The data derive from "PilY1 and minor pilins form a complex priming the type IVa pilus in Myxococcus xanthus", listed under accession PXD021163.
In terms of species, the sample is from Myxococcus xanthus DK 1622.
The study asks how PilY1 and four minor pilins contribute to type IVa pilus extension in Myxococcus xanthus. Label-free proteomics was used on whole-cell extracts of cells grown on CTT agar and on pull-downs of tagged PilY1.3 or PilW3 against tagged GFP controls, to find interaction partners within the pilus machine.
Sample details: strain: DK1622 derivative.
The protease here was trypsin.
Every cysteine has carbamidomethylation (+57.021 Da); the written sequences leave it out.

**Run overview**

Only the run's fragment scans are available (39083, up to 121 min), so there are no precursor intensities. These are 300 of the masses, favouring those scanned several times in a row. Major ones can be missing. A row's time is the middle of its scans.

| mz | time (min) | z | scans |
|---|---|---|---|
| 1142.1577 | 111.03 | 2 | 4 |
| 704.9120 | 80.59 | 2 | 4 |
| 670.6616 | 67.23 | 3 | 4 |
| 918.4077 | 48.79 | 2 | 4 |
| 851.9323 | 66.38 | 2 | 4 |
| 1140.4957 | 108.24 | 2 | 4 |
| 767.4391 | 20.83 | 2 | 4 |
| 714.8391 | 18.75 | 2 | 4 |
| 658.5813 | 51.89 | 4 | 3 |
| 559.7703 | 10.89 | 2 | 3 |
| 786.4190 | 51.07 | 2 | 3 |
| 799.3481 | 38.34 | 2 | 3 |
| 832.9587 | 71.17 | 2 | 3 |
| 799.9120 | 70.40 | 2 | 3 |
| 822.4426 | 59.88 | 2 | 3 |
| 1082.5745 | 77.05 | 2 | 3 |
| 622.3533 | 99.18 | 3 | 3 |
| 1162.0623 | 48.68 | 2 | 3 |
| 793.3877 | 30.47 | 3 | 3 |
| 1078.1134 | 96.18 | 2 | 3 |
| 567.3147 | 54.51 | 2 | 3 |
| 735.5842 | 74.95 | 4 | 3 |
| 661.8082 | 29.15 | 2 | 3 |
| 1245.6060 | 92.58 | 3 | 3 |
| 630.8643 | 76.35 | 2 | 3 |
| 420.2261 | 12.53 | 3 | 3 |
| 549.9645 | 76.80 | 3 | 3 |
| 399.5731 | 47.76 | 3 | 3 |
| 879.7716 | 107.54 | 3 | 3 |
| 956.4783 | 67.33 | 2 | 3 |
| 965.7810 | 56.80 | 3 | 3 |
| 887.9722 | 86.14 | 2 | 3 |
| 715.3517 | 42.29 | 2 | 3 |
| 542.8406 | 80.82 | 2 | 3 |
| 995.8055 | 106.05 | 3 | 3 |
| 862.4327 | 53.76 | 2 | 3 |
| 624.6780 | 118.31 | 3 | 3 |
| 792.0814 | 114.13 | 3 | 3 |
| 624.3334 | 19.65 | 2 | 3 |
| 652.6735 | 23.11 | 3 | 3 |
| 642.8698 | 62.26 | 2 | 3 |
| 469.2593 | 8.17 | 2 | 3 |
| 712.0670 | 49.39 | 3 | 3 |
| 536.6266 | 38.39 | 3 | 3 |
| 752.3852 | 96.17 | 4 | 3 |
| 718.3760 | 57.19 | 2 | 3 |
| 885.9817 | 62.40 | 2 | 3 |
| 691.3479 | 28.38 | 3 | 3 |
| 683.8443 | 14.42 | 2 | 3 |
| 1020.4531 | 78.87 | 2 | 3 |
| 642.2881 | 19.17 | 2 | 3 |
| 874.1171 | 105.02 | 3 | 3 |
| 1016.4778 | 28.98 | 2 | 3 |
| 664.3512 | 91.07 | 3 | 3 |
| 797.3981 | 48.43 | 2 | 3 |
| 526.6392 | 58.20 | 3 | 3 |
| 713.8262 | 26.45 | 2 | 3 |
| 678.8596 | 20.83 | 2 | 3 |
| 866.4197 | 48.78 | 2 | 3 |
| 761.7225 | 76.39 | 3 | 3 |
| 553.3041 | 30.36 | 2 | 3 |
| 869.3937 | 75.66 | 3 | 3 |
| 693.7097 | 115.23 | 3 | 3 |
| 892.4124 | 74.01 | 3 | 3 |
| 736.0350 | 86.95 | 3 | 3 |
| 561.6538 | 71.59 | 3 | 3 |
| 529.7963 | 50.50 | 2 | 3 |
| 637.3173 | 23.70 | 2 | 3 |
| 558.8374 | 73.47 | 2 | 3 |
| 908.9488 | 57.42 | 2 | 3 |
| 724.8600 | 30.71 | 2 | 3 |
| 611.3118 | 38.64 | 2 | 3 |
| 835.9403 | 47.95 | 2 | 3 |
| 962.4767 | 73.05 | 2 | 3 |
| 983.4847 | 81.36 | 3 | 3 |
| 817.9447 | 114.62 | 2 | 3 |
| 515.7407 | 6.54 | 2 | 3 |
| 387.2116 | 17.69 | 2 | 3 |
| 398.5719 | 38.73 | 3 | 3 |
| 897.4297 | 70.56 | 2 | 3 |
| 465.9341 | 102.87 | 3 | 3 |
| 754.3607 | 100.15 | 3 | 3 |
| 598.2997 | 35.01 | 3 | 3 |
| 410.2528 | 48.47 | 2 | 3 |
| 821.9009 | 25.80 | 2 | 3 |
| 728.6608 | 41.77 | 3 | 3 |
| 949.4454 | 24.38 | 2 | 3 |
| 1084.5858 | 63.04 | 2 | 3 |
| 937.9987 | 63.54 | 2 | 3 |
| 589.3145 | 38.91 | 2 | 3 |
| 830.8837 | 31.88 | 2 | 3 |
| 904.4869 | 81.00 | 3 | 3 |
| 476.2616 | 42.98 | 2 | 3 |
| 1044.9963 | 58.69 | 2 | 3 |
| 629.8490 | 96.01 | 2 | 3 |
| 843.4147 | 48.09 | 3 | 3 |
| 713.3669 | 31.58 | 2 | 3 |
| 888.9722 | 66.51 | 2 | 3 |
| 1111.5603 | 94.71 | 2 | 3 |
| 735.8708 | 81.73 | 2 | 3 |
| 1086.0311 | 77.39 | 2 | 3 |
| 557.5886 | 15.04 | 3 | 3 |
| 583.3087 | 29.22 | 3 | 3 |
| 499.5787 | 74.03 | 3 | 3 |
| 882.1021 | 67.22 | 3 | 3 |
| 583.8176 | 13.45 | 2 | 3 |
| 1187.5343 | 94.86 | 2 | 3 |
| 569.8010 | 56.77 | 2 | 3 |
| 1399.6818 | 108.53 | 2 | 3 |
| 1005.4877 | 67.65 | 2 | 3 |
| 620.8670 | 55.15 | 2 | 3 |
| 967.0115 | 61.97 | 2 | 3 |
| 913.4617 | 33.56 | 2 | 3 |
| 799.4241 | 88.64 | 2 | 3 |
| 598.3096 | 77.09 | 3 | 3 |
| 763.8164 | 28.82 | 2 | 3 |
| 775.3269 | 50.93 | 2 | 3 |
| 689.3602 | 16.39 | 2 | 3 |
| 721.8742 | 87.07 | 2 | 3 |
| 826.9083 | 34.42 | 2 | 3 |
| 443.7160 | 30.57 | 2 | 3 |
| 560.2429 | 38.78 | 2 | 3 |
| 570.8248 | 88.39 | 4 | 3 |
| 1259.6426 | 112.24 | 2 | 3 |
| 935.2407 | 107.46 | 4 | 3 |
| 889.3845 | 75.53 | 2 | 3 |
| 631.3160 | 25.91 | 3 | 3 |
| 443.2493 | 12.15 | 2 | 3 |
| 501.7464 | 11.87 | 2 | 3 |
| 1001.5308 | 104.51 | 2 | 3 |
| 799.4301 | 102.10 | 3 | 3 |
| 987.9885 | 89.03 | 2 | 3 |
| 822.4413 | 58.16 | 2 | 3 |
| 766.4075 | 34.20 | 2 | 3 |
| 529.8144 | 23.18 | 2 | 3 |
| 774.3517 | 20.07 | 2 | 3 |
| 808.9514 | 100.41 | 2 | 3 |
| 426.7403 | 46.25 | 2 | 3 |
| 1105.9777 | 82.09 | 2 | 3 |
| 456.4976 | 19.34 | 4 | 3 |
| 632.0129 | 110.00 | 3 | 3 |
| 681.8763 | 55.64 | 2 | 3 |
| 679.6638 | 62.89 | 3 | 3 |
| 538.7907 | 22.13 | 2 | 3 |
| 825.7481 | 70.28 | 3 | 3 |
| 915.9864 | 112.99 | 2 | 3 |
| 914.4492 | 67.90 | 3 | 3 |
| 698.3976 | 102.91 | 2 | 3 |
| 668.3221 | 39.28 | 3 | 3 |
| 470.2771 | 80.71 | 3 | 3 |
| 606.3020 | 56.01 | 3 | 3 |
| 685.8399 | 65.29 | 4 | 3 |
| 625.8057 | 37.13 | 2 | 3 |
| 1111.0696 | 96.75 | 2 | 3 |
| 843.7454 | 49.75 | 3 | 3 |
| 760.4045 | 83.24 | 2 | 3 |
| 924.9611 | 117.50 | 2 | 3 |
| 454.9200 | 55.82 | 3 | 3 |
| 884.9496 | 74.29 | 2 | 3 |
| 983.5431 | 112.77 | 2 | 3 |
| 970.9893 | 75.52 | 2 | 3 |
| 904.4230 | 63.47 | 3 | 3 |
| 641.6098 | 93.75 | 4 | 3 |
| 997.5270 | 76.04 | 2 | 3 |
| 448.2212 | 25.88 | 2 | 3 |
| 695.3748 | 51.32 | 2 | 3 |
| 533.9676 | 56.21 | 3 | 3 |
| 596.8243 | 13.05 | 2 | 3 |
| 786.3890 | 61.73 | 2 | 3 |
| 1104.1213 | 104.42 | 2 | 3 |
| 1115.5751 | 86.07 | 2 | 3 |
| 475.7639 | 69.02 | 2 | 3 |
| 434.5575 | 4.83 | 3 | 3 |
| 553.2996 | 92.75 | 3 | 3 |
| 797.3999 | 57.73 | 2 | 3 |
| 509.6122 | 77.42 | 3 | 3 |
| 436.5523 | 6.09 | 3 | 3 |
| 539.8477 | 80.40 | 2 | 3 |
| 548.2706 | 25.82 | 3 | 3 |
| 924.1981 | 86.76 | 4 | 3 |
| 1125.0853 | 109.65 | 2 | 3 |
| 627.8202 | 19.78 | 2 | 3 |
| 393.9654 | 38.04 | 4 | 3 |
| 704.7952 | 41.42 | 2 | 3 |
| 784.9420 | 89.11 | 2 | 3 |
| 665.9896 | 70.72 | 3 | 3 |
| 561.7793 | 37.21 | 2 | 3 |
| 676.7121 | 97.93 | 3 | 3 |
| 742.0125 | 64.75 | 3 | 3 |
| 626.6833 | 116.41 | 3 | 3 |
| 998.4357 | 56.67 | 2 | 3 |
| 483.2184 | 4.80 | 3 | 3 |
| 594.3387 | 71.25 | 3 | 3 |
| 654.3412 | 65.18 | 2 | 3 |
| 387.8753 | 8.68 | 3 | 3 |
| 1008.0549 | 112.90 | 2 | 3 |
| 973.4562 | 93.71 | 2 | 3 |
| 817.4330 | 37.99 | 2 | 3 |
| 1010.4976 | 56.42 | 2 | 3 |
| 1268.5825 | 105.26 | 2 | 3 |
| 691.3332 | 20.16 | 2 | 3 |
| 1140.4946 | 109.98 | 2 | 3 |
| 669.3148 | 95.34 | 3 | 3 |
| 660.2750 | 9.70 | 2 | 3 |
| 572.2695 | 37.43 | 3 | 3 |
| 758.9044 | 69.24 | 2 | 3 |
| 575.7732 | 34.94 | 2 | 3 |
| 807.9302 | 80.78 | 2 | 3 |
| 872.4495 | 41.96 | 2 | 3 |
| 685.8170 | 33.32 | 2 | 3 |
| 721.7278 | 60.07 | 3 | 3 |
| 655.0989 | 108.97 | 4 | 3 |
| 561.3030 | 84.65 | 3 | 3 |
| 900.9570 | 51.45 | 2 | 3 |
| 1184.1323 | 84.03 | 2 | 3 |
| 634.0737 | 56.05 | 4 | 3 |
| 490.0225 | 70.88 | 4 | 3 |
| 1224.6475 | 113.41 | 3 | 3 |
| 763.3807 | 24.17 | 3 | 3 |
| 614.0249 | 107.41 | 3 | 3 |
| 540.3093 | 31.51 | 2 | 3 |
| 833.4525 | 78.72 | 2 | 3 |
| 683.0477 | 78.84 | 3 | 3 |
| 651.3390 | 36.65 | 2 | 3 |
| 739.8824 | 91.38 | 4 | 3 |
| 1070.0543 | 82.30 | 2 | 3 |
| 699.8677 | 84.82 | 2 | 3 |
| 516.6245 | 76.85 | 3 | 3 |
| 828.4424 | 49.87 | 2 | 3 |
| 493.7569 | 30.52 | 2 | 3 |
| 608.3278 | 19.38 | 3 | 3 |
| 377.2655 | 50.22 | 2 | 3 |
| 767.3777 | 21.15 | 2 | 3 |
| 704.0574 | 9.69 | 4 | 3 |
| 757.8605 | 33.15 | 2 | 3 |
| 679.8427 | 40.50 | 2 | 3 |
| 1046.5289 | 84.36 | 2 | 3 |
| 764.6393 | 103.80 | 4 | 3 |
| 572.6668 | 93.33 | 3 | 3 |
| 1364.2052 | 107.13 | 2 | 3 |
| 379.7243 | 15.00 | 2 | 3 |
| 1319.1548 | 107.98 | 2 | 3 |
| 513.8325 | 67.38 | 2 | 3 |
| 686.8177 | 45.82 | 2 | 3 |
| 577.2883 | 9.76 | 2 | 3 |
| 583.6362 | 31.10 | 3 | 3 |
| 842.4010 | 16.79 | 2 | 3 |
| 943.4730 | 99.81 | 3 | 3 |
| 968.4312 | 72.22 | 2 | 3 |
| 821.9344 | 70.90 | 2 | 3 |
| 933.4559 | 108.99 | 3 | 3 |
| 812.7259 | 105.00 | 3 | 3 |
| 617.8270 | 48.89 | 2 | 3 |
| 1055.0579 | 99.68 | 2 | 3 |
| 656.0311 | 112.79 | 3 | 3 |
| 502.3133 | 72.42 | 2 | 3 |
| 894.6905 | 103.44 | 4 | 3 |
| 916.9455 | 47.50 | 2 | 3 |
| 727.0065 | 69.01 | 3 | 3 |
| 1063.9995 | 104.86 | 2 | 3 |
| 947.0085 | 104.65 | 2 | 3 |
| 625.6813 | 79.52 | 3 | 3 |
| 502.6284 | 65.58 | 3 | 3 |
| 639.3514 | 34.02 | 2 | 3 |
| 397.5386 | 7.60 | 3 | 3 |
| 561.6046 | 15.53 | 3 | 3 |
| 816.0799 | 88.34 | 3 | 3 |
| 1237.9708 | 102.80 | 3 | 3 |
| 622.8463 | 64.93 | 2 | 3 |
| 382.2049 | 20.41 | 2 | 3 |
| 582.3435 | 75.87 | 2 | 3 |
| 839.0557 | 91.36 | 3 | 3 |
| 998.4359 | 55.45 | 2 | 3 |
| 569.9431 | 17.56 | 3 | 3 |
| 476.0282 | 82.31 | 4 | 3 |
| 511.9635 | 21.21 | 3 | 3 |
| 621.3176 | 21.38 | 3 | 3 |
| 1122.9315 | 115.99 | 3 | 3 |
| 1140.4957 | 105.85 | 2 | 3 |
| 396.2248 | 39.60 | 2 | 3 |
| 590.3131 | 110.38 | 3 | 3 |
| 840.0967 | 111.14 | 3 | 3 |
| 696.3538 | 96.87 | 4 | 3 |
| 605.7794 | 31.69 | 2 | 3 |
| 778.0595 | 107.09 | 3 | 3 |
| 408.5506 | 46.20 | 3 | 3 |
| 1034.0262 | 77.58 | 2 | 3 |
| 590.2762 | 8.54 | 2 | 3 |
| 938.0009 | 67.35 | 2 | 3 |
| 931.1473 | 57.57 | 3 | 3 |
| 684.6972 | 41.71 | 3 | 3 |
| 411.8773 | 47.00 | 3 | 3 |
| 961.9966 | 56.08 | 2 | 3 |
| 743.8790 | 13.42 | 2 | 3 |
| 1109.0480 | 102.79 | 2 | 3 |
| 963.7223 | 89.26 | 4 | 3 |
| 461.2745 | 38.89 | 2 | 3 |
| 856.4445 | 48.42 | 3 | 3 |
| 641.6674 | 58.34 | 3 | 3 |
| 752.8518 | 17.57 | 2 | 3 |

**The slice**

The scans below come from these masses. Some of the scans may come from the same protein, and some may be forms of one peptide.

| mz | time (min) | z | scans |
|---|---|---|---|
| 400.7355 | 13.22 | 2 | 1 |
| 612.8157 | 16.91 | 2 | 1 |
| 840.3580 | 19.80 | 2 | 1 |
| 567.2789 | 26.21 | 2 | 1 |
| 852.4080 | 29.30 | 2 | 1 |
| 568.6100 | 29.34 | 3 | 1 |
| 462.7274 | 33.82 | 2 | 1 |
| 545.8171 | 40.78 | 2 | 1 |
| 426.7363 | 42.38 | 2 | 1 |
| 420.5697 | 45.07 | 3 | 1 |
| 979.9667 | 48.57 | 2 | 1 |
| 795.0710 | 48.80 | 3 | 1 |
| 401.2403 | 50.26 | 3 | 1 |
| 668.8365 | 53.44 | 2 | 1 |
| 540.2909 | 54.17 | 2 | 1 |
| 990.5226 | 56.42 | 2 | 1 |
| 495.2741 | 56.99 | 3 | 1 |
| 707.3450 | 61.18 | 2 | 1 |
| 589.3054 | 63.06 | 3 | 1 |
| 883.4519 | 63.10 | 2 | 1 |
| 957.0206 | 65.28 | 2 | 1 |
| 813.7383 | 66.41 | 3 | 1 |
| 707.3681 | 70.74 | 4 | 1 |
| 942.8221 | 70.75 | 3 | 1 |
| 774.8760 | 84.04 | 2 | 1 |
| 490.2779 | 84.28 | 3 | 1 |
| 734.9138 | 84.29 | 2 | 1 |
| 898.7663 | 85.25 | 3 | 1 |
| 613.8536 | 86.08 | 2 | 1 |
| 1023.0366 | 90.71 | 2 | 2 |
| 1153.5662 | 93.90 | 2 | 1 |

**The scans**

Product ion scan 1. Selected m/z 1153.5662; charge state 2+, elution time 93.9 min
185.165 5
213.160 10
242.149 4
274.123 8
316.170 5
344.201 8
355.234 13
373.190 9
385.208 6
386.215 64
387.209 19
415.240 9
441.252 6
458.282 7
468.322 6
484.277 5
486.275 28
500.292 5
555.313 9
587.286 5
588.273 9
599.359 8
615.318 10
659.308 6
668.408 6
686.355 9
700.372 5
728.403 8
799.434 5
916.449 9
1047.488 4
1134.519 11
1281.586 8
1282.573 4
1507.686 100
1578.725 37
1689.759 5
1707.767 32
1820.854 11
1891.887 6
Proposed sequence: VLMAAIEAPEFSMGSLASDGPGR
Chance of being right: 0.99
Fragment ions: 185.165 a2 | 213.160 b2 | 274.123 MAA internal | 316.170 LMA internal | 344.201 b3 | 385.208 AAIE internal | 386.215 y4 | 387.209 LMAA internal | 415.240 b4 | 458.282 a5 | 486.275 b5 | 588.273 y6 | 599.359 b6 | 659.308 y7 | 728.403 b7 | 799.434 b8 | 916.449 y10 | 1047.488 y11 | 1134.519 y12 | 1281.586 y13 | 1507.686 y15 | 1578.725 y16 | 1689.759 y17-18 | 1707.767 y17 | 1820.854 y18 | 1891.887 y19

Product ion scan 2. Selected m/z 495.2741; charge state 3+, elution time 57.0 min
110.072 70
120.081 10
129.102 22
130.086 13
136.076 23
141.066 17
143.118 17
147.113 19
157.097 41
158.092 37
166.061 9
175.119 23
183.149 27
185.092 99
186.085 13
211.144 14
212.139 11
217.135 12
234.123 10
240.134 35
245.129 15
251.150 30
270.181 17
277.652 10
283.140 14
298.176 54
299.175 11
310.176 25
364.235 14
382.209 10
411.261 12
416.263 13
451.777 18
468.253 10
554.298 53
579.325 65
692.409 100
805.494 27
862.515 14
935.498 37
Proposed sequence: NALLHPGQVPFYK
Chance of being right: 0.99
Fragment ions: 110.072 imm H | 120.081 imm F | 129.102 y1-18 | 130.086 y1-17 | 136.076 imm Y | 147.113 y1 | 158.092 a2 | 186.085 b2 | 277.652 y4^2 | 283.140 PGQ internal | 299.175 b3 | 310.176 y2 | 364.235 LLH internal | 382.209 PGQV internal | 468.253 y8^2 | 554.298 y4 | 935.498 y8

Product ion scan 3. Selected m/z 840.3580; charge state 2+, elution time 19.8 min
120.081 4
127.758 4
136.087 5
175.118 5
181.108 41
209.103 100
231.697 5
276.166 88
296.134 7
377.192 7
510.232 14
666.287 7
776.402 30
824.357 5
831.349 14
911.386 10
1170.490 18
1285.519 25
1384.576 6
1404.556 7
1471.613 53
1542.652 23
Proposed sequence: HASVDMQSSASMGDTR
Chance of being right: 0.99
Fragment ions: 175.118 y1 | 181.108 a2 | 209.103 b2 | 276.166 y2 | 296.134 b3 | 377.192 b4-18 | 510.232 b5 | 666.287 y6 | 824.357 y8 | 831.349 p-18^2 | 911.386 y9 | 1170.490 y11 | 1285.519 y12 | 1384.576 y13 | 1404.556 b14 | 1471.613 y14 | 1542.652 y15

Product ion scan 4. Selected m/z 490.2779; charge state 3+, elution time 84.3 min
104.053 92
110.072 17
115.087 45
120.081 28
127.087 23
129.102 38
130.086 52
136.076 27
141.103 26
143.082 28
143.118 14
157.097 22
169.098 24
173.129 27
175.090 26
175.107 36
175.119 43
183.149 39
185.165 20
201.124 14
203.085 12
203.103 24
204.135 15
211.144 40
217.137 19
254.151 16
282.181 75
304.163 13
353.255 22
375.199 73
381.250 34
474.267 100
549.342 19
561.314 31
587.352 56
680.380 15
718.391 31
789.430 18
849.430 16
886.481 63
Proposed sequence: TTPLAVPAMLVAER
Chance of being right: 0.99
Fragment ions: 104.053 imm M | 141.103 PA-28 internal | 169.098 PA internal | 175.090 AM-28 internal | 175.107 a2 | 175.119 y1 | 183.149 PL-28 internal | 203.085 AM internal | 203.103 b2 | 211.144 PL internal | 282.181 PLA internal | 304.163 y2 | 375.199 y3 | 381.250 PLAV internal | 474.267 y4 | 549.342 PLAVPA internal | 587.352 y5 | 718.391 y6 | 789.430 y7 | 886.481 y8

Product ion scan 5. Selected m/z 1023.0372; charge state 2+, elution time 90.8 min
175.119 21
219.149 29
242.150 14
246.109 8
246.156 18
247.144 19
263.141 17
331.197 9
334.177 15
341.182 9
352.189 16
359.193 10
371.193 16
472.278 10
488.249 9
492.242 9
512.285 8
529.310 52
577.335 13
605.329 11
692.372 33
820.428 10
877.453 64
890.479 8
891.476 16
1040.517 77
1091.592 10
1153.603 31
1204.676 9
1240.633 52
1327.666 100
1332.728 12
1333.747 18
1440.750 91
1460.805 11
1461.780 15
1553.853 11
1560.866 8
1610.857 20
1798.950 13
Proposed sequence: FVSTGILSSLYGQYPSVAR
Chance of being right: 0.99
Fragment ions: 175.119 y1 | 219.149 a2 | 246.109 STG internal | 246.156 y2 | 247.144 b2 | 334.177 b3 | 359.193 STGI internal | 492.242 b5 | 512.285 y5-17 | 529.310 y5 | 577.335 a6 | 605.329 b6 | 692.372 y6 | 820.428 y7 | 877.453 y8 | 1040.517 y9 | 1153.603 y10 | 1240.633 y11 | 1327.666 y12 | 1440.750 y13 | 1610.857 y15 | 1798.950 y17

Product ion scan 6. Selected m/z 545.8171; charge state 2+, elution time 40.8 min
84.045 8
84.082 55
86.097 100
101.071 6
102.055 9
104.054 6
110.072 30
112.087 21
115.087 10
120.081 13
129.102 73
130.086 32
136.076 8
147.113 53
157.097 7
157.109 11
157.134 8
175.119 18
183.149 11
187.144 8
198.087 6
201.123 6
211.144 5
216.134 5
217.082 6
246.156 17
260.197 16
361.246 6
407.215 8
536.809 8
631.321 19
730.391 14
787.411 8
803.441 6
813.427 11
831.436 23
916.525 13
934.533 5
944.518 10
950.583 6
Proposed sequence: RPTFEVTLK
Chance of being right: 0.99
Fragment ions: 84.045 imm E-18 | 84.082 imm K-17 | 86.097 imm L/I | 102.055 imm E | 112.087 imm R-17 | 120.081 imm F | 129.102 y1-18 | 130.086 y1-17 | 147.113 y1 | 201.123 VT internal | 260.197 y2 | 361.246 y3 | 407.215 b7-18^2 | 536.809 p-18^2 | 631.321 b5 | 730.391 b6 | 803.441 a7 | 813.427 b7-18 | 831.436 b7 | 916.525 a8 | 934.533 y8 | 944.518 b8

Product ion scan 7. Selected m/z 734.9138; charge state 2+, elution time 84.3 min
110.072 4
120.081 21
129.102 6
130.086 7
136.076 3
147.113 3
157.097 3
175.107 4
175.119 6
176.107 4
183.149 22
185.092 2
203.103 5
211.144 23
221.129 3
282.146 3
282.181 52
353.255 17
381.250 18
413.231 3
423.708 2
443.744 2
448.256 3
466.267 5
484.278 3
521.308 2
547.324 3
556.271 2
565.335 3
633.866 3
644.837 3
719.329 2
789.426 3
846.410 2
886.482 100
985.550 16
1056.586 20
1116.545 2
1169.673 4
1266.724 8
The same neutral mass as scan 4, at another charge and at about the same time. Recurring here: that scan's b2, y1, y7 and y8.
Proposed sequence: TTPLAVPAMLVAER
Chance of being right: 0.99
Fragment ions: 175.107 a2 | 175.119 y1 | 183.149 PL-28 internal | 185.092 b2-18 | 203.103 b2 | 211.144 PL internal | 282.146 b3-18 | 282.181 PLA internal | 381.250 PLAV internal | 443.744 y8^2 | 466.267 b5-18 | 484.278 b5 | 565.335 b6-18 | 633.866 y12^2 | 789.426 y7 | 886.482 y8 | 985.550 y9 | 1056.586 y10 | 1169.673 y11 | 1266.724 y12

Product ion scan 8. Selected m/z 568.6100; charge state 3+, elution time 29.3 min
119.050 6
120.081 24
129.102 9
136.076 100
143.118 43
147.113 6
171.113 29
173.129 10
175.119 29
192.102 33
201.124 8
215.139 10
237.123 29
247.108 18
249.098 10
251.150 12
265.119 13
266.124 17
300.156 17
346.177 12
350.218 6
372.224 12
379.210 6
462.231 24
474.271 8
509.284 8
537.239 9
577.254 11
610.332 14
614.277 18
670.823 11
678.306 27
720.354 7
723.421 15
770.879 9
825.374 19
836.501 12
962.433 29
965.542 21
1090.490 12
Proposed sequence: YTVLHQHFTDTADR
Chance of being right: 0.99
Fragment ions: 120.081 imm F | 136.076 imm Y | 173.129 TV-28 internal | 175.119 y1 | 201.124 TV internal | 237.123 a2 | 247.108 b2-18 | 251.150 LH internal | 265.119 b2 | 266.124 HQ internal | 346.177 b3-18 | 350.218 VLH internal | 379.210 LHQ internal | 462.231 y4 | 537.239 y9-17^2 | 577.254 y5 | 614.277 y10^2 | 670.823 y11^2 | 678.306 y6 | 720.354 y12^2 | 770.879 y13^2 | 825.374 y7 | 962.433 y8 | 1090.490 y9
Further peaks fit a co-eluting peptide: AVELLTHGPAK, 2+, precursor 568.33. Ions: 147.113 y1 | 171.113 b2 | 300.156 b3 | 372.224 y4 | 509.284 y5 | 610.332 y6 | 836.501 y8 | 965.542 y9

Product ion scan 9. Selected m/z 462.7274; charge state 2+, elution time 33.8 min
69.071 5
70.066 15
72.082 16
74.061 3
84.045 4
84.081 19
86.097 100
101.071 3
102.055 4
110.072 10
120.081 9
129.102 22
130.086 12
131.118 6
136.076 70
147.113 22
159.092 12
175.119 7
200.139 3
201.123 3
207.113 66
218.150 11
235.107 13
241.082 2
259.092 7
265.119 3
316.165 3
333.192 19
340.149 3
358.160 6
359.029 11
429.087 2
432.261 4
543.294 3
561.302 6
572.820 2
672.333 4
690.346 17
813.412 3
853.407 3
Proposed sequence: AYEEVWK
Chance of being right: 0.99
Fragment ions: 72.082 imm V | 84.045 imm E-18 | 84.081 imm K-17 | 102.055 imm E | 129.102 y1-18 | 130.086 y1-17 | 136.076 imm Y | 147.113 y1 | 159.092 imm W | 207.113 a2 | 235.107 b2 | 241.082 EE-18 internal | 259.092 EE internal | 316.165 y2-17 | 333.192 y2 | 340.149 EEV-18 internal | 358.160 EEV internal | 432.261 y3 | 543.294 y4-18 | 561.302 y4 | 672.333 y5-18 | 690.346 y5 | 853.407 y6

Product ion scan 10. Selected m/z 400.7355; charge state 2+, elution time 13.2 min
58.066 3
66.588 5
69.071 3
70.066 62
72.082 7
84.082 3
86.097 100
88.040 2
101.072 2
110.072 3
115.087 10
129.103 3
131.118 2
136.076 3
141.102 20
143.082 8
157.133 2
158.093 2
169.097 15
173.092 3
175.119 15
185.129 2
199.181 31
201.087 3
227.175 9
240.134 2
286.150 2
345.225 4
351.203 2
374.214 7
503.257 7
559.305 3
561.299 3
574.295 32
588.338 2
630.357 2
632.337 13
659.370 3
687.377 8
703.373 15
Proposed sequence: ILAEAQR
Chance of being right: 0.95
Fragment ions: 86.097 imm L/I | 101.072 imm Q | 157.133 LA-28 internal | 158.093 y1-17 | 173.092 AE-28 internal | 175.119 y1 | 185.129 LA internal | 199.181 a2 | 201.087 AE internal | 227.175 b2 | 286.150 y2-17 | 374.214 y3 | 503.257 y4 | 574.295 y5 | 687.377 y6

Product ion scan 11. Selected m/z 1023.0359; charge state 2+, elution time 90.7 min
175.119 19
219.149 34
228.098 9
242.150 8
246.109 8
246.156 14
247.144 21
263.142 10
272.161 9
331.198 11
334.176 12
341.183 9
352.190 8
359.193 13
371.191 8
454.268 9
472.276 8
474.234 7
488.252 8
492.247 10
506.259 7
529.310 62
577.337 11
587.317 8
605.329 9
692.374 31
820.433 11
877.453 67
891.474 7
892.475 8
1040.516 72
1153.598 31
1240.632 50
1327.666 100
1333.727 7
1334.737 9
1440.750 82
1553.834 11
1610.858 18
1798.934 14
The same precursor as scan 5 and at about the same time. Shared peaks include scan 5's y8, y9, y10, y11, y12, y13, y15 and y17.
Proposed sequence: FVSTGILSSLYGQYPSVAR
Chance of being right: 0.99
Fragment ions: 175.119 y1 | 219.149 a2 | 228.098 STG-18 internal | 246.109 STG internal | 246.156 y2 | 247.144 b2 | 272.161 TGI internal | 334.176 b3 | 359.193 STGI internal | 474.234 b5-18 | 492.247 b5 | 529.310 y5 | 577.337 a6 | 587.317 b6-18 | 605.329 b6 | 692.374 y6 | 820.433 y7 | 877.453 y8 | 892.475 b9 | 1040.516 y9 | 1153.598 y10 | 1240.632 y11 | 1327.666 y12 | 1440.750 y13 | 1553.834 y14 | 1610.858 y15 | 1798.934 y17

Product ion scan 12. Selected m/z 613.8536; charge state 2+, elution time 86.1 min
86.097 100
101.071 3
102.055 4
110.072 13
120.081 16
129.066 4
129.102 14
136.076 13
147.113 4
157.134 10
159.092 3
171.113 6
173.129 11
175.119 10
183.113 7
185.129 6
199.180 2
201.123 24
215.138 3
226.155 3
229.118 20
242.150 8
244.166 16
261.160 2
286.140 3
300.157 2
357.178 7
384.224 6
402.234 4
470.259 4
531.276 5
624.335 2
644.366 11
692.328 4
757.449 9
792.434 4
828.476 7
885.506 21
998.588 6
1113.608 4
Proposed sequence: LDLGALLEGTPK
Chance of being right: 0.99
Fragment ions: 86.097 imm L/I | 101.071 GA-28 internal | 102.055 imm E | 129.066 GA internal | 129.102 y1-18 | 147.113 y1 | 157.134 AL-28 internal | 171.113 LG internal | 185.129 AL internal | 201.123 a2 | 226.155 y2-18 | 229.118 b2 | 242.150 LGA internal | 244.166 y2 | 286.140 DLG internal | 300.157 LEG internal | 357.178 DLGA internal | 384.224 y4-18 | 402.234 y4 | 470.259 b5 | 531.276 y5 | 644.366 y6 | 757.449 y7 | 828.476 y8 | 885.506 y9 | 998.588 y10 | 1113.608 y11

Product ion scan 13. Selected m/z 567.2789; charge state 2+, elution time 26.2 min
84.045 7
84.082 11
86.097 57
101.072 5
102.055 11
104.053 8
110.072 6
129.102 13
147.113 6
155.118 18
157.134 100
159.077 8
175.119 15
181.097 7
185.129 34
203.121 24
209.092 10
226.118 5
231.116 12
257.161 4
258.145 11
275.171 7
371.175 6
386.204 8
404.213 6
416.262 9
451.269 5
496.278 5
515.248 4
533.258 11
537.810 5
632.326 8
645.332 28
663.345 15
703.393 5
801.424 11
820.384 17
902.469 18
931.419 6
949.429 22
Proposed sequence: AIEGMVEEQK
Chance of being right: 0.99
Fragment ions: 84.045 imm E-18 | 84.082 imm K-17 | 86.097 imm L/I | 101.072 imm Q | 102.055 imm E | 104.053 imm M | 129.102 y1-18 | 147.113 y1 | 157.134 a2 | 185.129 b2 | 203.121 MV-28 internal | 231.116 MV internal | 257.161 y2-18 | 258.145 y2-17 | 275.171 y2 | 386.204 y3-18 | 404.213 y3 | 515.248 y4-18 | 533.258 y4 | 632.326 y5 | 820.384 y7 | 931.419 y8-18 | 949.429 y8

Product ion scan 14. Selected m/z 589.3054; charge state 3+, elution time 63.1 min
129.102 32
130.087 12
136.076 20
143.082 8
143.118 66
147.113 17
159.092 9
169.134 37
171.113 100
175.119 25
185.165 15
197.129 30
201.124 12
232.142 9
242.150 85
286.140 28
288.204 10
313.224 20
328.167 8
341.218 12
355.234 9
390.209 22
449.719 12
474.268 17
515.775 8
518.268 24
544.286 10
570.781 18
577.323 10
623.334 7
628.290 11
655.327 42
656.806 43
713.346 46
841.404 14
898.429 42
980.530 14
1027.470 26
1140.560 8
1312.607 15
Proposed sequence: VAAVLGDLEGWHQSAGR
Chance of being right: 0.99
Fragment ions: 143.082 AA internal | 143.118 a2 | 159.092 imm W | 171.113 b2 | 175.119 y1 | 232.142 y2 | 242.150 b3 | 286.140 LGD internal | 313.224 a4 | 328.167 y6^2 | 341.218 b4 | 355.234 AAVL internal | 390.209 y4 | 449.719 y8^2 | 518.268 y5 | 570.781 y10^2 | 628.290 y11^2 | 655.327 y6 | 656.806 y12^2 | 713.346 y13^2 | 841.404 y7 | 898.429 y8 | 1027.470 y9 | 1140.560 y10 | 1312.607 y12

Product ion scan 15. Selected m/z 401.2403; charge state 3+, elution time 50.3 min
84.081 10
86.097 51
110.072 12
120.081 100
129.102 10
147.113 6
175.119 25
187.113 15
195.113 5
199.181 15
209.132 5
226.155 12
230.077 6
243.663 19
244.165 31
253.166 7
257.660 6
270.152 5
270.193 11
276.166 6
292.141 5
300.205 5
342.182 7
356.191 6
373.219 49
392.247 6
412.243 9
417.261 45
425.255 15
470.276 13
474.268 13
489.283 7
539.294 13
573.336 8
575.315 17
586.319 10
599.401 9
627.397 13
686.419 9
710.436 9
Proposed sequence: LRFPLTTPTR
Chance of being right: 0.99
Fragment ions: 86.097 imm L/I | 120.081 imm F | 175.119 y1 | 187.113 y3^2 | 209.132 b3^2 | 253.166 b2-17 | 257.660 b4^2 | 270.193 b2 | 276.166 y2 | 356.191 y3-17 | 373.219 y3 | 417.261 b3 | 474.268 y4 | 575.315 y5 | 599.401 a5 | 627.397 b5 | 710.436 b6-18

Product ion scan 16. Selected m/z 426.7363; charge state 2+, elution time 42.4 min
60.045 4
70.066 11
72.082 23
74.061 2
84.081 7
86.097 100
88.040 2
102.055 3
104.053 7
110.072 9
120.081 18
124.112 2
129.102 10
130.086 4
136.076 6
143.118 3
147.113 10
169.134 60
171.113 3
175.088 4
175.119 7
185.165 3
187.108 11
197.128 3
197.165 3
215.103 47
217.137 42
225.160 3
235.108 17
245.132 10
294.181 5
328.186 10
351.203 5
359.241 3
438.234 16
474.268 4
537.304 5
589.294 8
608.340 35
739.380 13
Proposed sequence: LMAVSGFK
Chance of being right: 0.99
Fragment ions: 60.045 imm S | 72.082 imm V | 84.081 imm K-17 | 86.097 imm L/I | 104.053 imm M | 120.081 imm F | 129.102 y1-18 | 130.086 y1-17 | 143.118 AV-28 internal | 147.113 y1 | 171.113 AV internal | 187.108 VS internal | 217.137 a2 | 245.132 b2 | 294.181 y2 | 351.203 y3 | 438.234 y4 | 537.304 y5 | 608.340 y6 | 739.380 y7

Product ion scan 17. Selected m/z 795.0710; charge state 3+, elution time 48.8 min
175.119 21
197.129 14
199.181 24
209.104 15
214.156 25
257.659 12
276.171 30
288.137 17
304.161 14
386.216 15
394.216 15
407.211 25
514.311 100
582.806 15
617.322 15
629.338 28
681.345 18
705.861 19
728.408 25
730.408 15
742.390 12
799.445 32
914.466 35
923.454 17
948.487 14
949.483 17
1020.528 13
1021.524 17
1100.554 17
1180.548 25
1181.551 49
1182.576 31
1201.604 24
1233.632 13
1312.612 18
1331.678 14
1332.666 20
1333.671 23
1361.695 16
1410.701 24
Proposed sequence: QLSERPTQLETWDAVDPNRK
Chance of being right: 0.90
Fragment ions: 214.156 a2 | 257.659 y4^2 | 514.311 y4 | 582.806 b10-18^2 | 629.338 y5 | 728.408 y6 | 799.445 y7 | 914.466 y8 | 923.454 b8-17 | 1100.554 y9 | 1201.604 y10

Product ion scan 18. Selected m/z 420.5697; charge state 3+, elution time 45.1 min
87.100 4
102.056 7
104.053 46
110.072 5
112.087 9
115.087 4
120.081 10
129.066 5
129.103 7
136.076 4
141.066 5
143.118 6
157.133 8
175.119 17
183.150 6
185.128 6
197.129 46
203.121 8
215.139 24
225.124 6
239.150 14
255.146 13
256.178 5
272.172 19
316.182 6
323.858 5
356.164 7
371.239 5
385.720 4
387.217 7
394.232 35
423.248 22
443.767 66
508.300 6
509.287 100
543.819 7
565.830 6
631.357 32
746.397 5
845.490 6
Proposed sequence: ELMVRPYVPR
Chance of being right: 0.99
Fragment ions: 102.056 a1 | 104.053 imm M | 112.087 imm R-17 | 136.076 imm Y | 175.119 y1 | 197.129 VP internal | 215.139 a2 | 225.124 b2-18 | 255.146 y2-17 | 256.178 VR internal | 272.172 y2 | 316.182 y5^2 | 356.164 b3-18 | 371.239 y3 | 385.720 y6-17^2 | 387.217 MVR internal | 394.232 y6^2 | 443.767 y7^2 | 509.287 y8^2 | 565.830 y9^2 | 631.357 y5

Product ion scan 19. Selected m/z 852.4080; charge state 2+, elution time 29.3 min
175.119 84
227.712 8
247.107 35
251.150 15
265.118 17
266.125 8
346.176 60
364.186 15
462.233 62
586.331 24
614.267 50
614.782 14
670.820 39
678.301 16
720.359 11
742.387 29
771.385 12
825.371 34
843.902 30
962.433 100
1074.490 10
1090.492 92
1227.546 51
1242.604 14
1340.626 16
Same neutral mass as scan 8, in a different charge state and at about the same time. The peaks in common include that scan's y1, y4, y6, y7, y8, y9, y11^2 and y12^2.
Proposed sequence: YTVLHQHFTDTADR
Chance of being right: 0.99
Fragment ions: 175.119 y1 | 247.107 b2-18 | 251.150 LH internal | 265.118 b2 | 266.125 HQ internal | 346.176 b3-18 | 364.186 b3 | 462.233 y4 | 670.820 y11^2 | 678.301 y6 | 720.359 y12^2 | 742.387 b6 | 825.371 y7 | 843.902 p-17^2 | 962.433 y8 | 1090.492 y9 | 1227.546 y10 | 1242.604 b10 | 1340.626 y11

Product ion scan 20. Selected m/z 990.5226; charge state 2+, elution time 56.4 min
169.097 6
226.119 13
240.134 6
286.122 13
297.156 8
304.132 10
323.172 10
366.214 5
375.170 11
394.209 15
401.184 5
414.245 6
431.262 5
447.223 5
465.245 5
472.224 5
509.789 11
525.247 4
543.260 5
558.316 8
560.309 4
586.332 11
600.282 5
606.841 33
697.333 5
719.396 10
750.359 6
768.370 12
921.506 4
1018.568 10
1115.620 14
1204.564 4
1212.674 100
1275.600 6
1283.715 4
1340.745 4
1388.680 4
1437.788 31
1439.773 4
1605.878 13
Proposed sequence: ATMAPAPGAPPPPPLAEAPAR
Chance of being right: 0.99
Fragment ions: 169.097 AP internal | 226.119 APG internal | 240.134 APA internal | 286.122 b3-18 | 297.156 APGA internal | 304.132 b3 | 323.172 PAPG internal | 375.170 b4 | 394.209 PAPGA internal | 401.184 TMAP internal | 414.245 y4 | 472.224 b5 | 509.789 y10^2 | 525.247 b6-18 | 543.260 b6 | 558.316 y11^2 | 606.841 y12^2 | 697.333 b8 | 719.396 y15^2 | 750.359 b9-18 | 768.370 b9 | 1018.568 y10 | 1115.620 y11 | 1212.674 y12 | 1283.715 y13 | 1437.788 y15 | 1605.878 y17

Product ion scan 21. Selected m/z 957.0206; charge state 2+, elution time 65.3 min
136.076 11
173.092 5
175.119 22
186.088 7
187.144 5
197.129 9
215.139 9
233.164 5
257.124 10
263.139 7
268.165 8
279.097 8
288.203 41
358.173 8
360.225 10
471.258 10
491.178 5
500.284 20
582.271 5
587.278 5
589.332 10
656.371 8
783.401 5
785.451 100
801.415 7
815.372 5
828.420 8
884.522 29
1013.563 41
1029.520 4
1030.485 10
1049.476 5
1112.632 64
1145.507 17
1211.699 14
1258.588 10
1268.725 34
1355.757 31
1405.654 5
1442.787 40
Proposed sequence: LTAGQSSGVVEVPVTAELR
Chance of being right: 0.99
Fragment ions: 173.092 TA internal | 175.119 y1 | 186.088 GQ internal | 187.144 a2 | 197.129 b2-18 | 215.139 b2 | 257.124 AGQ internal | 268.165 b3-18 | 288.203 y2 | 358.173 TAGQ internal | 471.258 b5 | 589.332 y5 | 783.401 b9-18 | 785.451 y7 | 801.415 b9 | 884.522 y8 | 1013.563 y9 | 1029.520 b11 | 1112.632 y10 | 1211.699 y11 | 1268.725 y12 | 1355.757 y13 | 1442.787 y14
Further peaks fit a co-eluting peptide: YDETFIDSDGDGVPDIR, 2+, precursor 957.43. Ions: 279.097 b2 | 500.284 y4 | 656.371 y6 | 828.420 y8 | 1030.485 y10 | 1145.507 y11 | 1258.588 y12 | 1405.654 y13

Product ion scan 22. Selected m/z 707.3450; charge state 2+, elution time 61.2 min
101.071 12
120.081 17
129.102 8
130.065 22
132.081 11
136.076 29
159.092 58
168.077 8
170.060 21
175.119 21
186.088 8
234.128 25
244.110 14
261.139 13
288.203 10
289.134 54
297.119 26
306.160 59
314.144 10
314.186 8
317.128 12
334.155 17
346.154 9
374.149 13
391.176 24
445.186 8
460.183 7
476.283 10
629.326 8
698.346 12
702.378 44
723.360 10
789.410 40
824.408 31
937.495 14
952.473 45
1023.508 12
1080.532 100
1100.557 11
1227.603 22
Proposed sequence: WFGAYSPESTIR
Chance of being right: 0.99
Fragment ions: 120.081 imm F | 136.076 imm Y | 159.092 imm W | 175.119 y1 | 288.203 y2 | 306.160 a2 | 334.155 b2 | 391.176 b3 | 476.283 y4 | 702.378 y6 | 789.410 y7 | 952.473 y8 | 1023.508 y9 | 1080.532 y10 | 1227.603 y11

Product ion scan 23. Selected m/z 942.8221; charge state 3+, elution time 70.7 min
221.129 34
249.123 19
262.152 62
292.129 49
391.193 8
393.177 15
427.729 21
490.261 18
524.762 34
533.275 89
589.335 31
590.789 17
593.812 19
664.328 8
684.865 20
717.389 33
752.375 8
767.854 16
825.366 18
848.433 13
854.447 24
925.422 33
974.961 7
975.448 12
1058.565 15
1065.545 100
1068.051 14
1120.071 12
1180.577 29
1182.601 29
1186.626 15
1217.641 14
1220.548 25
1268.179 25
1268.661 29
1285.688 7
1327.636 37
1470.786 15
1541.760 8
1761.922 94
Proposed sequence: YQTLADRPLQVTLFDPNHQVVESR
Chance of being right: 0.99
Fragment ions: 262.152 y2 | 292.129 b2 | 391.193 y3 | 393.177 b3 | 427.729 y7^2 | 490.261 y4 | 524.762 y9-17^2 | 533.275 y9^2 | 589.335 y5 | 590.789 y10^2 | 593.812 b10^2 | 664.328 y11^2 | 684.865 b12-18^2 | 717.389 y6 | 848.433 b7 | 854.447 y7 | 1058.565 b9 | 1065.545 y9 | 1180.577 y10 | 1186.626 b10 | 1217.641 y21^2 | 1268.179 y22^2 | 1268.661 b11-17 | 1285.688 b11 | 1327.636 y11 | 1541.760 y13 | 1761.922 b15

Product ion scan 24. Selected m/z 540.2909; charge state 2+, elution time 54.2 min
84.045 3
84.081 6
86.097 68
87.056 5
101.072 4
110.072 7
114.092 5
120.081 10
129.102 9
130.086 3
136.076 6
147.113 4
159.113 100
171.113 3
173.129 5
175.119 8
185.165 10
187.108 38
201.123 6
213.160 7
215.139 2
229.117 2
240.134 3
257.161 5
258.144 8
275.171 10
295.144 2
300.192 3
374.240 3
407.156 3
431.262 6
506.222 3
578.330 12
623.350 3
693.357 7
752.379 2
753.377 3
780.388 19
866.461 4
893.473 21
Proposed sequence: SVLSDFGVQK
Chance of being right: 0.99
Fragment ions: 84.045 imm Q-17 | 84.081 imm K-17 | 86.097 imm L/I | 101.072 imm Q | 120.081 imm F | 129.102 y1-18 | 130.086 y1-17 | 147.113 y1 | 159.113 a2 | 173.129 LS-28 internal | 185.165 VL-28 internal | 187.108 b2 | 201.123 LS internal | 213.160 VL internal | 257.161 y2-18 | 258.144 y2-17 | 275.171 y2 | 300.192 b3 | 374.240 y3 | 407.156 SDFG internal | 431.262 y4 | 578.330 y5 | 693.357 y6 | 780.388 y7 | 893.473 y8

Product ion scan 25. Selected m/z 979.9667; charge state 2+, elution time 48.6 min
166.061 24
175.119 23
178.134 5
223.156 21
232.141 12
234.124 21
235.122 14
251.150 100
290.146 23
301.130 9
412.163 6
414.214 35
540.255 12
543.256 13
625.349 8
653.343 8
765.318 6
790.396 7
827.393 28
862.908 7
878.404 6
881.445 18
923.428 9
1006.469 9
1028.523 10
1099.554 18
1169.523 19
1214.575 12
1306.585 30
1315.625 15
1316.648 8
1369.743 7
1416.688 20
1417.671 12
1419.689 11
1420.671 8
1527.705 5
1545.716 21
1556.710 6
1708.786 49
Proposed sequence: LHYETTDAFGQTYTVGR
Chance of being right: 0.99
Fragment ions: 175.119 y1 | 223.156 a2 | 232.141 y2 | 251.150 b2 | 301.130 HY internal | 414.214 b3 | 543.256 b4 | 881.445 y8 | 923.428 y16^2 | 1028.523 y9 | 1099.554 y10 | 1214.575 y11 | 1315.625 y12 | 1416.688 y13 | 1545.716 y14 | 1708.786 y15

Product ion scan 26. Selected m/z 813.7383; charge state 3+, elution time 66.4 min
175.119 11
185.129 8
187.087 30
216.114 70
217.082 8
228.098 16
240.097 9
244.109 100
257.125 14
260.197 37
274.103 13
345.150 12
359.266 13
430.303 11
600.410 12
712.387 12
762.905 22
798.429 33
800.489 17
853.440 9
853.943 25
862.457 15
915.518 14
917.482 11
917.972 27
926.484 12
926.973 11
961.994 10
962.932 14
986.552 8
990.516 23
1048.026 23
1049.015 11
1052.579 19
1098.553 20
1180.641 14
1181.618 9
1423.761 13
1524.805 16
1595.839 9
Proposed sequence: GWTDGAQQATGSVQHDAEGLAVLK
Chance of being right: 0.99
Fragment ions: 185.129 LA internal | 216.114 a2 | 217.082 TD internal | 244.109 b2 | 257.125 QQ internal | 260.197 y2 | 274.103 TDG internal | 359.266 y3 | 430.303 y4 | 600.410 y6 | 712.387 y14^2 | 762.905 y15^2 | 798.429 y16^2 | 800.489 y8 | 853.440 y17-18^2 | 853.943 y17-17^2 | 862.457 y17^2 | 915.518 y9 | 917.482 y18-18^2 | 917.972 y18-17^2 | 926.484 y18^2 | 961.994 y19^2 | 990.516 y20^2 | 1048.026 y21^2 | 1052.579 y10 | 1098.553 y22^2 | 1180.641 y11 | 1423.761 y14 | 1524.805 y15 | 1595.839 y16

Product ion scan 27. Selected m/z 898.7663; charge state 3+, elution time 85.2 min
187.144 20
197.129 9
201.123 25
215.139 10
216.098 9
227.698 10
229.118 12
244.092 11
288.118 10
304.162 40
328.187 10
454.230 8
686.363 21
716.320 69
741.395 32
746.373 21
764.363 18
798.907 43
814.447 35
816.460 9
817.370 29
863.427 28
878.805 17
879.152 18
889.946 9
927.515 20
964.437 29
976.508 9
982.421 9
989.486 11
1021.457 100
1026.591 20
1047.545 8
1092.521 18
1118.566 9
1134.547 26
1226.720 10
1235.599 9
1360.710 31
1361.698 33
Proposed sequence: EVVATGTSPLGADGGFTIGFTPEADER
Chance of being right: 0.90
Fragment ions: 187.144 TI-28 internal | 197.129 TI-18 internal | 201.123 a2 | 215.139 TI internal | 229.118 b2 | 244.092 GAD internal | 304.162 y2 | 328.187 b3 | 454.230 PLGAD internal | 716.320 y6 | 817.370 y7 | 964.437 y8 | 1021.457 y9 | 1134.547 y10 | 1235.599 y11

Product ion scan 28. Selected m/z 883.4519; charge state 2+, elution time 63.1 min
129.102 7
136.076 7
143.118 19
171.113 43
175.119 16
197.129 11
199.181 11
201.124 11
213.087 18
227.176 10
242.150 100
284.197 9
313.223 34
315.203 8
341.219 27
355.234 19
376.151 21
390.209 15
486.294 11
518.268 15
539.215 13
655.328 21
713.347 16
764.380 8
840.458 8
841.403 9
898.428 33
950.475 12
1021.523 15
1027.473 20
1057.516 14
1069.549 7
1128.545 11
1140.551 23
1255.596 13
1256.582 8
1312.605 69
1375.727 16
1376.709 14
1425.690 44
Same neutral mass as scan 14, at another charge and at about the same time. Shared peaks include that scan's y5, y6, y7, y8, y9, y10, y12 and y13^2.
Proposed sequence: VAAVLGDLEGWHQSAGR
Chance of being right: 0.99
Fragment ions: 143.118 a2 | 171.113 b2 | 175.119 y1 | 242.150 b3 | 284.197 AVL internal | 313.223 a4 | 341.219 b4 | 355.234 AAVL internal | 390.209 y4 | 518.268 y5 | 655.328 y6 | 713.347 y13^2 | 841.403 y7 | 898.428 y8 | 1027.473 y9 | 1140.551 y10 | 1312.605 y12 | 1376.709 b13 | 1425.690 y13

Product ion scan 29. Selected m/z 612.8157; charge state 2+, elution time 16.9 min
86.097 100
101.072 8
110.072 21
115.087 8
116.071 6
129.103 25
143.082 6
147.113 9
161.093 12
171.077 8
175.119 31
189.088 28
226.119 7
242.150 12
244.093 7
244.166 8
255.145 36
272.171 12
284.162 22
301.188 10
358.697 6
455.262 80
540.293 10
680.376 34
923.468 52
Proposed sequence: STLDGAPQPGPGK
Chance of being right: 0.99
Fragment ions: 86.097 imm L/I | 101.072 imm Q | 129.103 y1-18 | 147.113 y1 | 161.093 a2 | 171.077 b2-18 | 189.088 b2 | 226.119 PQ internal | 244.093 DGA internal | 284.162 b3-18 | 301.188 y3 | 455.262 y5 | 680.376 y7 | 923.468 y10

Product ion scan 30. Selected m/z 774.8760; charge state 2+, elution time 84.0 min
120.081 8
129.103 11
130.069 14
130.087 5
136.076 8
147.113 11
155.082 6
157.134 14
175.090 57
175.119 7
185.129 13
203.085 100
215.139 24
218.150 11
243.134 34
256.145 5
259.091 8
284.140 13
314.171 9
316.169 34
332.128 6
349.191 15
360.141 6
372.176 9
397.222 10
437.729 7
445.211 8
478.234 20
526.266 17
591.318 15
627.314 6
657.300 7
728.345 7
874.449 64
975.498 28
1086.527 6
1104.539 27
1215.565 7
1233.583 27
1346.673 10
Proposed sequence: MALEETPWLEMAK
Chance of being right: 0.99
Fragment ions: 129.103 y1-18 | 130.087 y1-17 | 147.113 y1 | 157.134 AL-28 internal | 175.090 a2 | 185.129 AL internal | 203.085 b2 | 215.139 LE-28 internal | 218.150 y2 | 243.134 LE internal | 256.145 PW-28 internal | 259.091 EE internal | 284.140 PW internal | 314.171 ALE internal | 316.169 b3 | 332.128 EMA internal | 349.191 y3 | 360.141 EET internal | 372.176 LEE internal | 397.222 PWL internal | 437.729 y7^2 | 445.211 b4 | 478.234 y4 | 526.266 PWLE internal | 591.318 y5 | 728.345 PWLEMA internal | 874.449 y7 | 975.498 y8 | 1086.527 y9-18 | 1104.539 y9 | 1215.565 y10-18 | 1233.583 y10 | 1346.673 y11

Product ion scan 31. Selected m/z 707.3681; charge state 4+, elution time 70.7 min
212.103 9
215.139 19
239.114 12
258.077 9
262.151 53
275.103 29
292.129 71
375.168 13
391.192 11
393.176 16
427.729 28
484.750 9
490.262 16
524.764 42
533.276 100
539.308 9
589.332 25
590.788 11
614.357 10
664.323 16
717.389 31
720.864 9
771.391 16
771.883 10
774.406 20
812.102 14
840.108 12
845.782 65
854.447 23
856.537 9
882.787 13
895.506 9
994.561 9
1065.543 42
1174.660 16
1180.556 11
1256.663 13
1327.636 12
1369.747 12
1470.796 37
The same neutral mass as scan 23, in a different charge state and at about the same time. The peaks in common include that scan's y6, y7, y7^2, y9, y9^2, y10^2, y11 and y11^2.
Proposed sequence: YQTLADRPLQVTLFDPNHQVVESR
Chance of being right: 0.99
Fragment ions: 212.103 PN internal | 215.139 TL internal | 262.151 y2 | 275.103 b2-17 | 292.129 b2 | 375.168 b3-18 | 391.192 y3 | 393.176 b3 | 427.729 y7^2 | 484.750 y8^2 | 490.262 y4 | 524.764 y9-17^2 | 533.276 y9^2 | 589.332 y5 | 590.788 y10^2 | 664.323 y11^2 | 717.389 y6 | 720.864 y12^2 | 771.391 y13^2 | 774.406 y20^3 | 812.102 y21^3 | 845.782 y22^3 | 854.447 y7 | 1065.543 y9 | 1327.636 y11

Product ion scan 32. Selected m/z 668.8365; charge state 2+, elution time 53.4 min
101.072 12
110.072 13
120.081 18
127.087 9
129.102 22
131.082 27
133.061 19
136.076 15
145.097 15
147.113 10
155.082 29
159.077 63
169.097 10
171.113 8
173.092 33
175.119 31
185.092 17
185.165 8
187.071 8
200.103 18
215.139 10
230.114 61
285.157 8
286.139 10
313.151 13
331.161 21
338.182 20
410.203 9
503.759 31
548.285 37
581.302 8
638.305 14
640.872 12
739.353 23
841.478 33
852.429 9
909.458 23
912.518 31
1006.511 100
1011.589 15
Proposed sequence: SAATPGLTWNYR
Chance of being right: 0.99
Fragment ions: 127.087 PG-28 internal | 131.082 a2 | 136.076 imm Y | 145.097 AT-28 internal | 155.082 PG internal | 159.077 b2 | 171.113 GL internal | 173.092 AT internal | 175.119 y1 | 215.139 LT internal | 230.114 b3 | 313.151 b4-18 | 331.161 b4 | 338.182 y2 | 410.203 b5-18 | 503.759 y8^2 | 638.305 y4 | 739.353 y5 | 852.429 y6 | 909.458 y7 | 1006.511 y8

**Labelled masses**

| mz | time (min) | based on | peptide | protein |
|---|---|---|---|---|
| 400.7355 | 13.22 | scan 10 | ILAEAQR | a variant or close relative of Alpha-2-macroglobulin (Q1D840) |
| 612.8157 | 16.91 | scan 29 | STLDGAPQPGPGK | Alpha-2-macroglobulin (Q1D840) |
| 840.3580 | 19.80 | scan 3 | HASVDMQSSASMGDTR | Alpha-2-macroglobulin (Q1D840) |
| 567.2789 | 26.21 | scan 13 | AIEGMVEEQK | Alpha-2-macroglobulin (Q1D840) |
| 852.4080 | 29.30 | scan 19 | YTVLHQHFTDTADR | Alpha-2-macroglobulin (Q1D840) |
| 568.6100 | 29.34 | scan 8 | YTVLHQHFTDTADR | Alpha-2-macroglobulin (Q1D840) |
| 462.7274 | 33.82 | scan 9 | AYEEVWK | Alpha-2-macroglobulin (Q1D840) |
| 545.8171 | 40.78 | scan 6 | RPTFEVTLK | Alpha-2-macroglobulin (Q1D840) |
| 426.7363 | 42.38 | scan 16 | LMAVSGFK | Alpha-2-macroglobulin (Q1D840) |
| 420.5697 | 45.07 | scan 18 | ELMVRPYVPR | Alpha-2-macroglobulin (Q1D840) |
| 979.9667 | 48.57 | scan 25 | LHYETTDAFGQTYTVGR | Alpha-2-macroglobulin (Q1D840) |
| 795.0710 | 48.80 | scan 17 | QLSERPTQLETWDAVDPNRK | Alpha-2-macroglobulin (Q1D840) |
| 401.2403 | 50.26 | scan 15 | LRFPLTTPTR | Alpha-2-macroglobulin (Q1D840) |
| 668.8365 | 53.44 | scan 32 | SAATPGLTWNYR | Alpha-2-macroglobulin (Q1D840) |
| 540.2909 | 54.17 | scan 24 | SVLSDFGVQK | Alpha-2-macroglobulin (Q1D840) |
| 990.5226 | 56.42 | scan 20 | ATMAPAPGAPPPPPLAEAPAR | Alpha-2-macroglobulin (Q1D840) |
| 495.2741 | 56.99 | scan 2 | NALLHPGQVPFYK | Alpha-2-macroglobulin (Q1D840) |
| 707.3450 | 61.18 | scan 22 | WFGAYSPESTIR | Alpha-2-macroglobulin (Q1D840) |
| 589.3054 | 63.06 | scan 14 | VAAVLGDLEGWHQSAGR | Alpha-2-macroglobulin (Q1D840) |
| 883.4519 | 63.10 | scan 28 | VAAVLGDLEGWHQSAGR | Alpha-2-macroglobulin (Q1D840) |
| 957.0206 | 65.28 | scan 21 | LTAGQSSGVVEVPVTAELR | Alpha-2-macroglobulin (Q1D840) |
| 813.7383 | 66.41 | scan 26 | GWTDGAQQATGSVQHDAEGLAVLK | Alpha-2-macroglobulin (Q1D840) |
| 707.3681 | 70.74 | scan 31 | YQTLADRPLQVTLFDPNHQVVESR | Alpha-2-macroglobulin (Q1D840) |
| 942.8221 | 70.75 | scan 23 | YQTLADRPLQVTLFDPNHQVVESR | Alpha-2-macroglobulin (Q1D840) |
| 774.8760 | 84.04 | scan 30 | MALEETPWLEMAK | Alpha-2-macroglobulin (Q1D840) |
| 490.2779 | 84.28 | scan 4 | TTPLAVPAMLVAER | Alpha-2-macroglobulin (Q1D840) |
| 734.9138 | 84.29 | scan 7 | TTPLAVPAMLVAER | Alpha-2-macroglobulin (Q1D840) |
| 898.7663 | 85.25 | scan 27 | EVVATGTSPLGADGGFTIGFTPEADER | Alpha-2-macroglobulin (Q1D840) |
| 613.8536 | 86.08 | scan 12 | LDLGALLEGTPK | Alpha-2-macroglobulin (Q1D840) |
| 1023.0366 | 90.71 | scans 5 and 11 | FVSTGILSSLYGQYPSVAR | Alpha-2-macroglobulin (Q1D840) |
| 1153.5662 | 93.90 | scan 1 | VLMAAIEAPEFSMGSLASDGPGR | Alpha-2-macroglobulin (Q1D840) |

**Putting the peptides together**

- Scans 1, 2, 3, 4, 5, 6, 7, 8, 9, 10, 11, 12, 13, 14, 15, 16, 17, 18, 19, 20, 21, 22, 23, 24, 25, 26, 27, 28, 29, 30, 31 and 32: 27 peptides of Alpha-2-macroglobulin (MXAN_2974, Q1D840) or of its close relatives.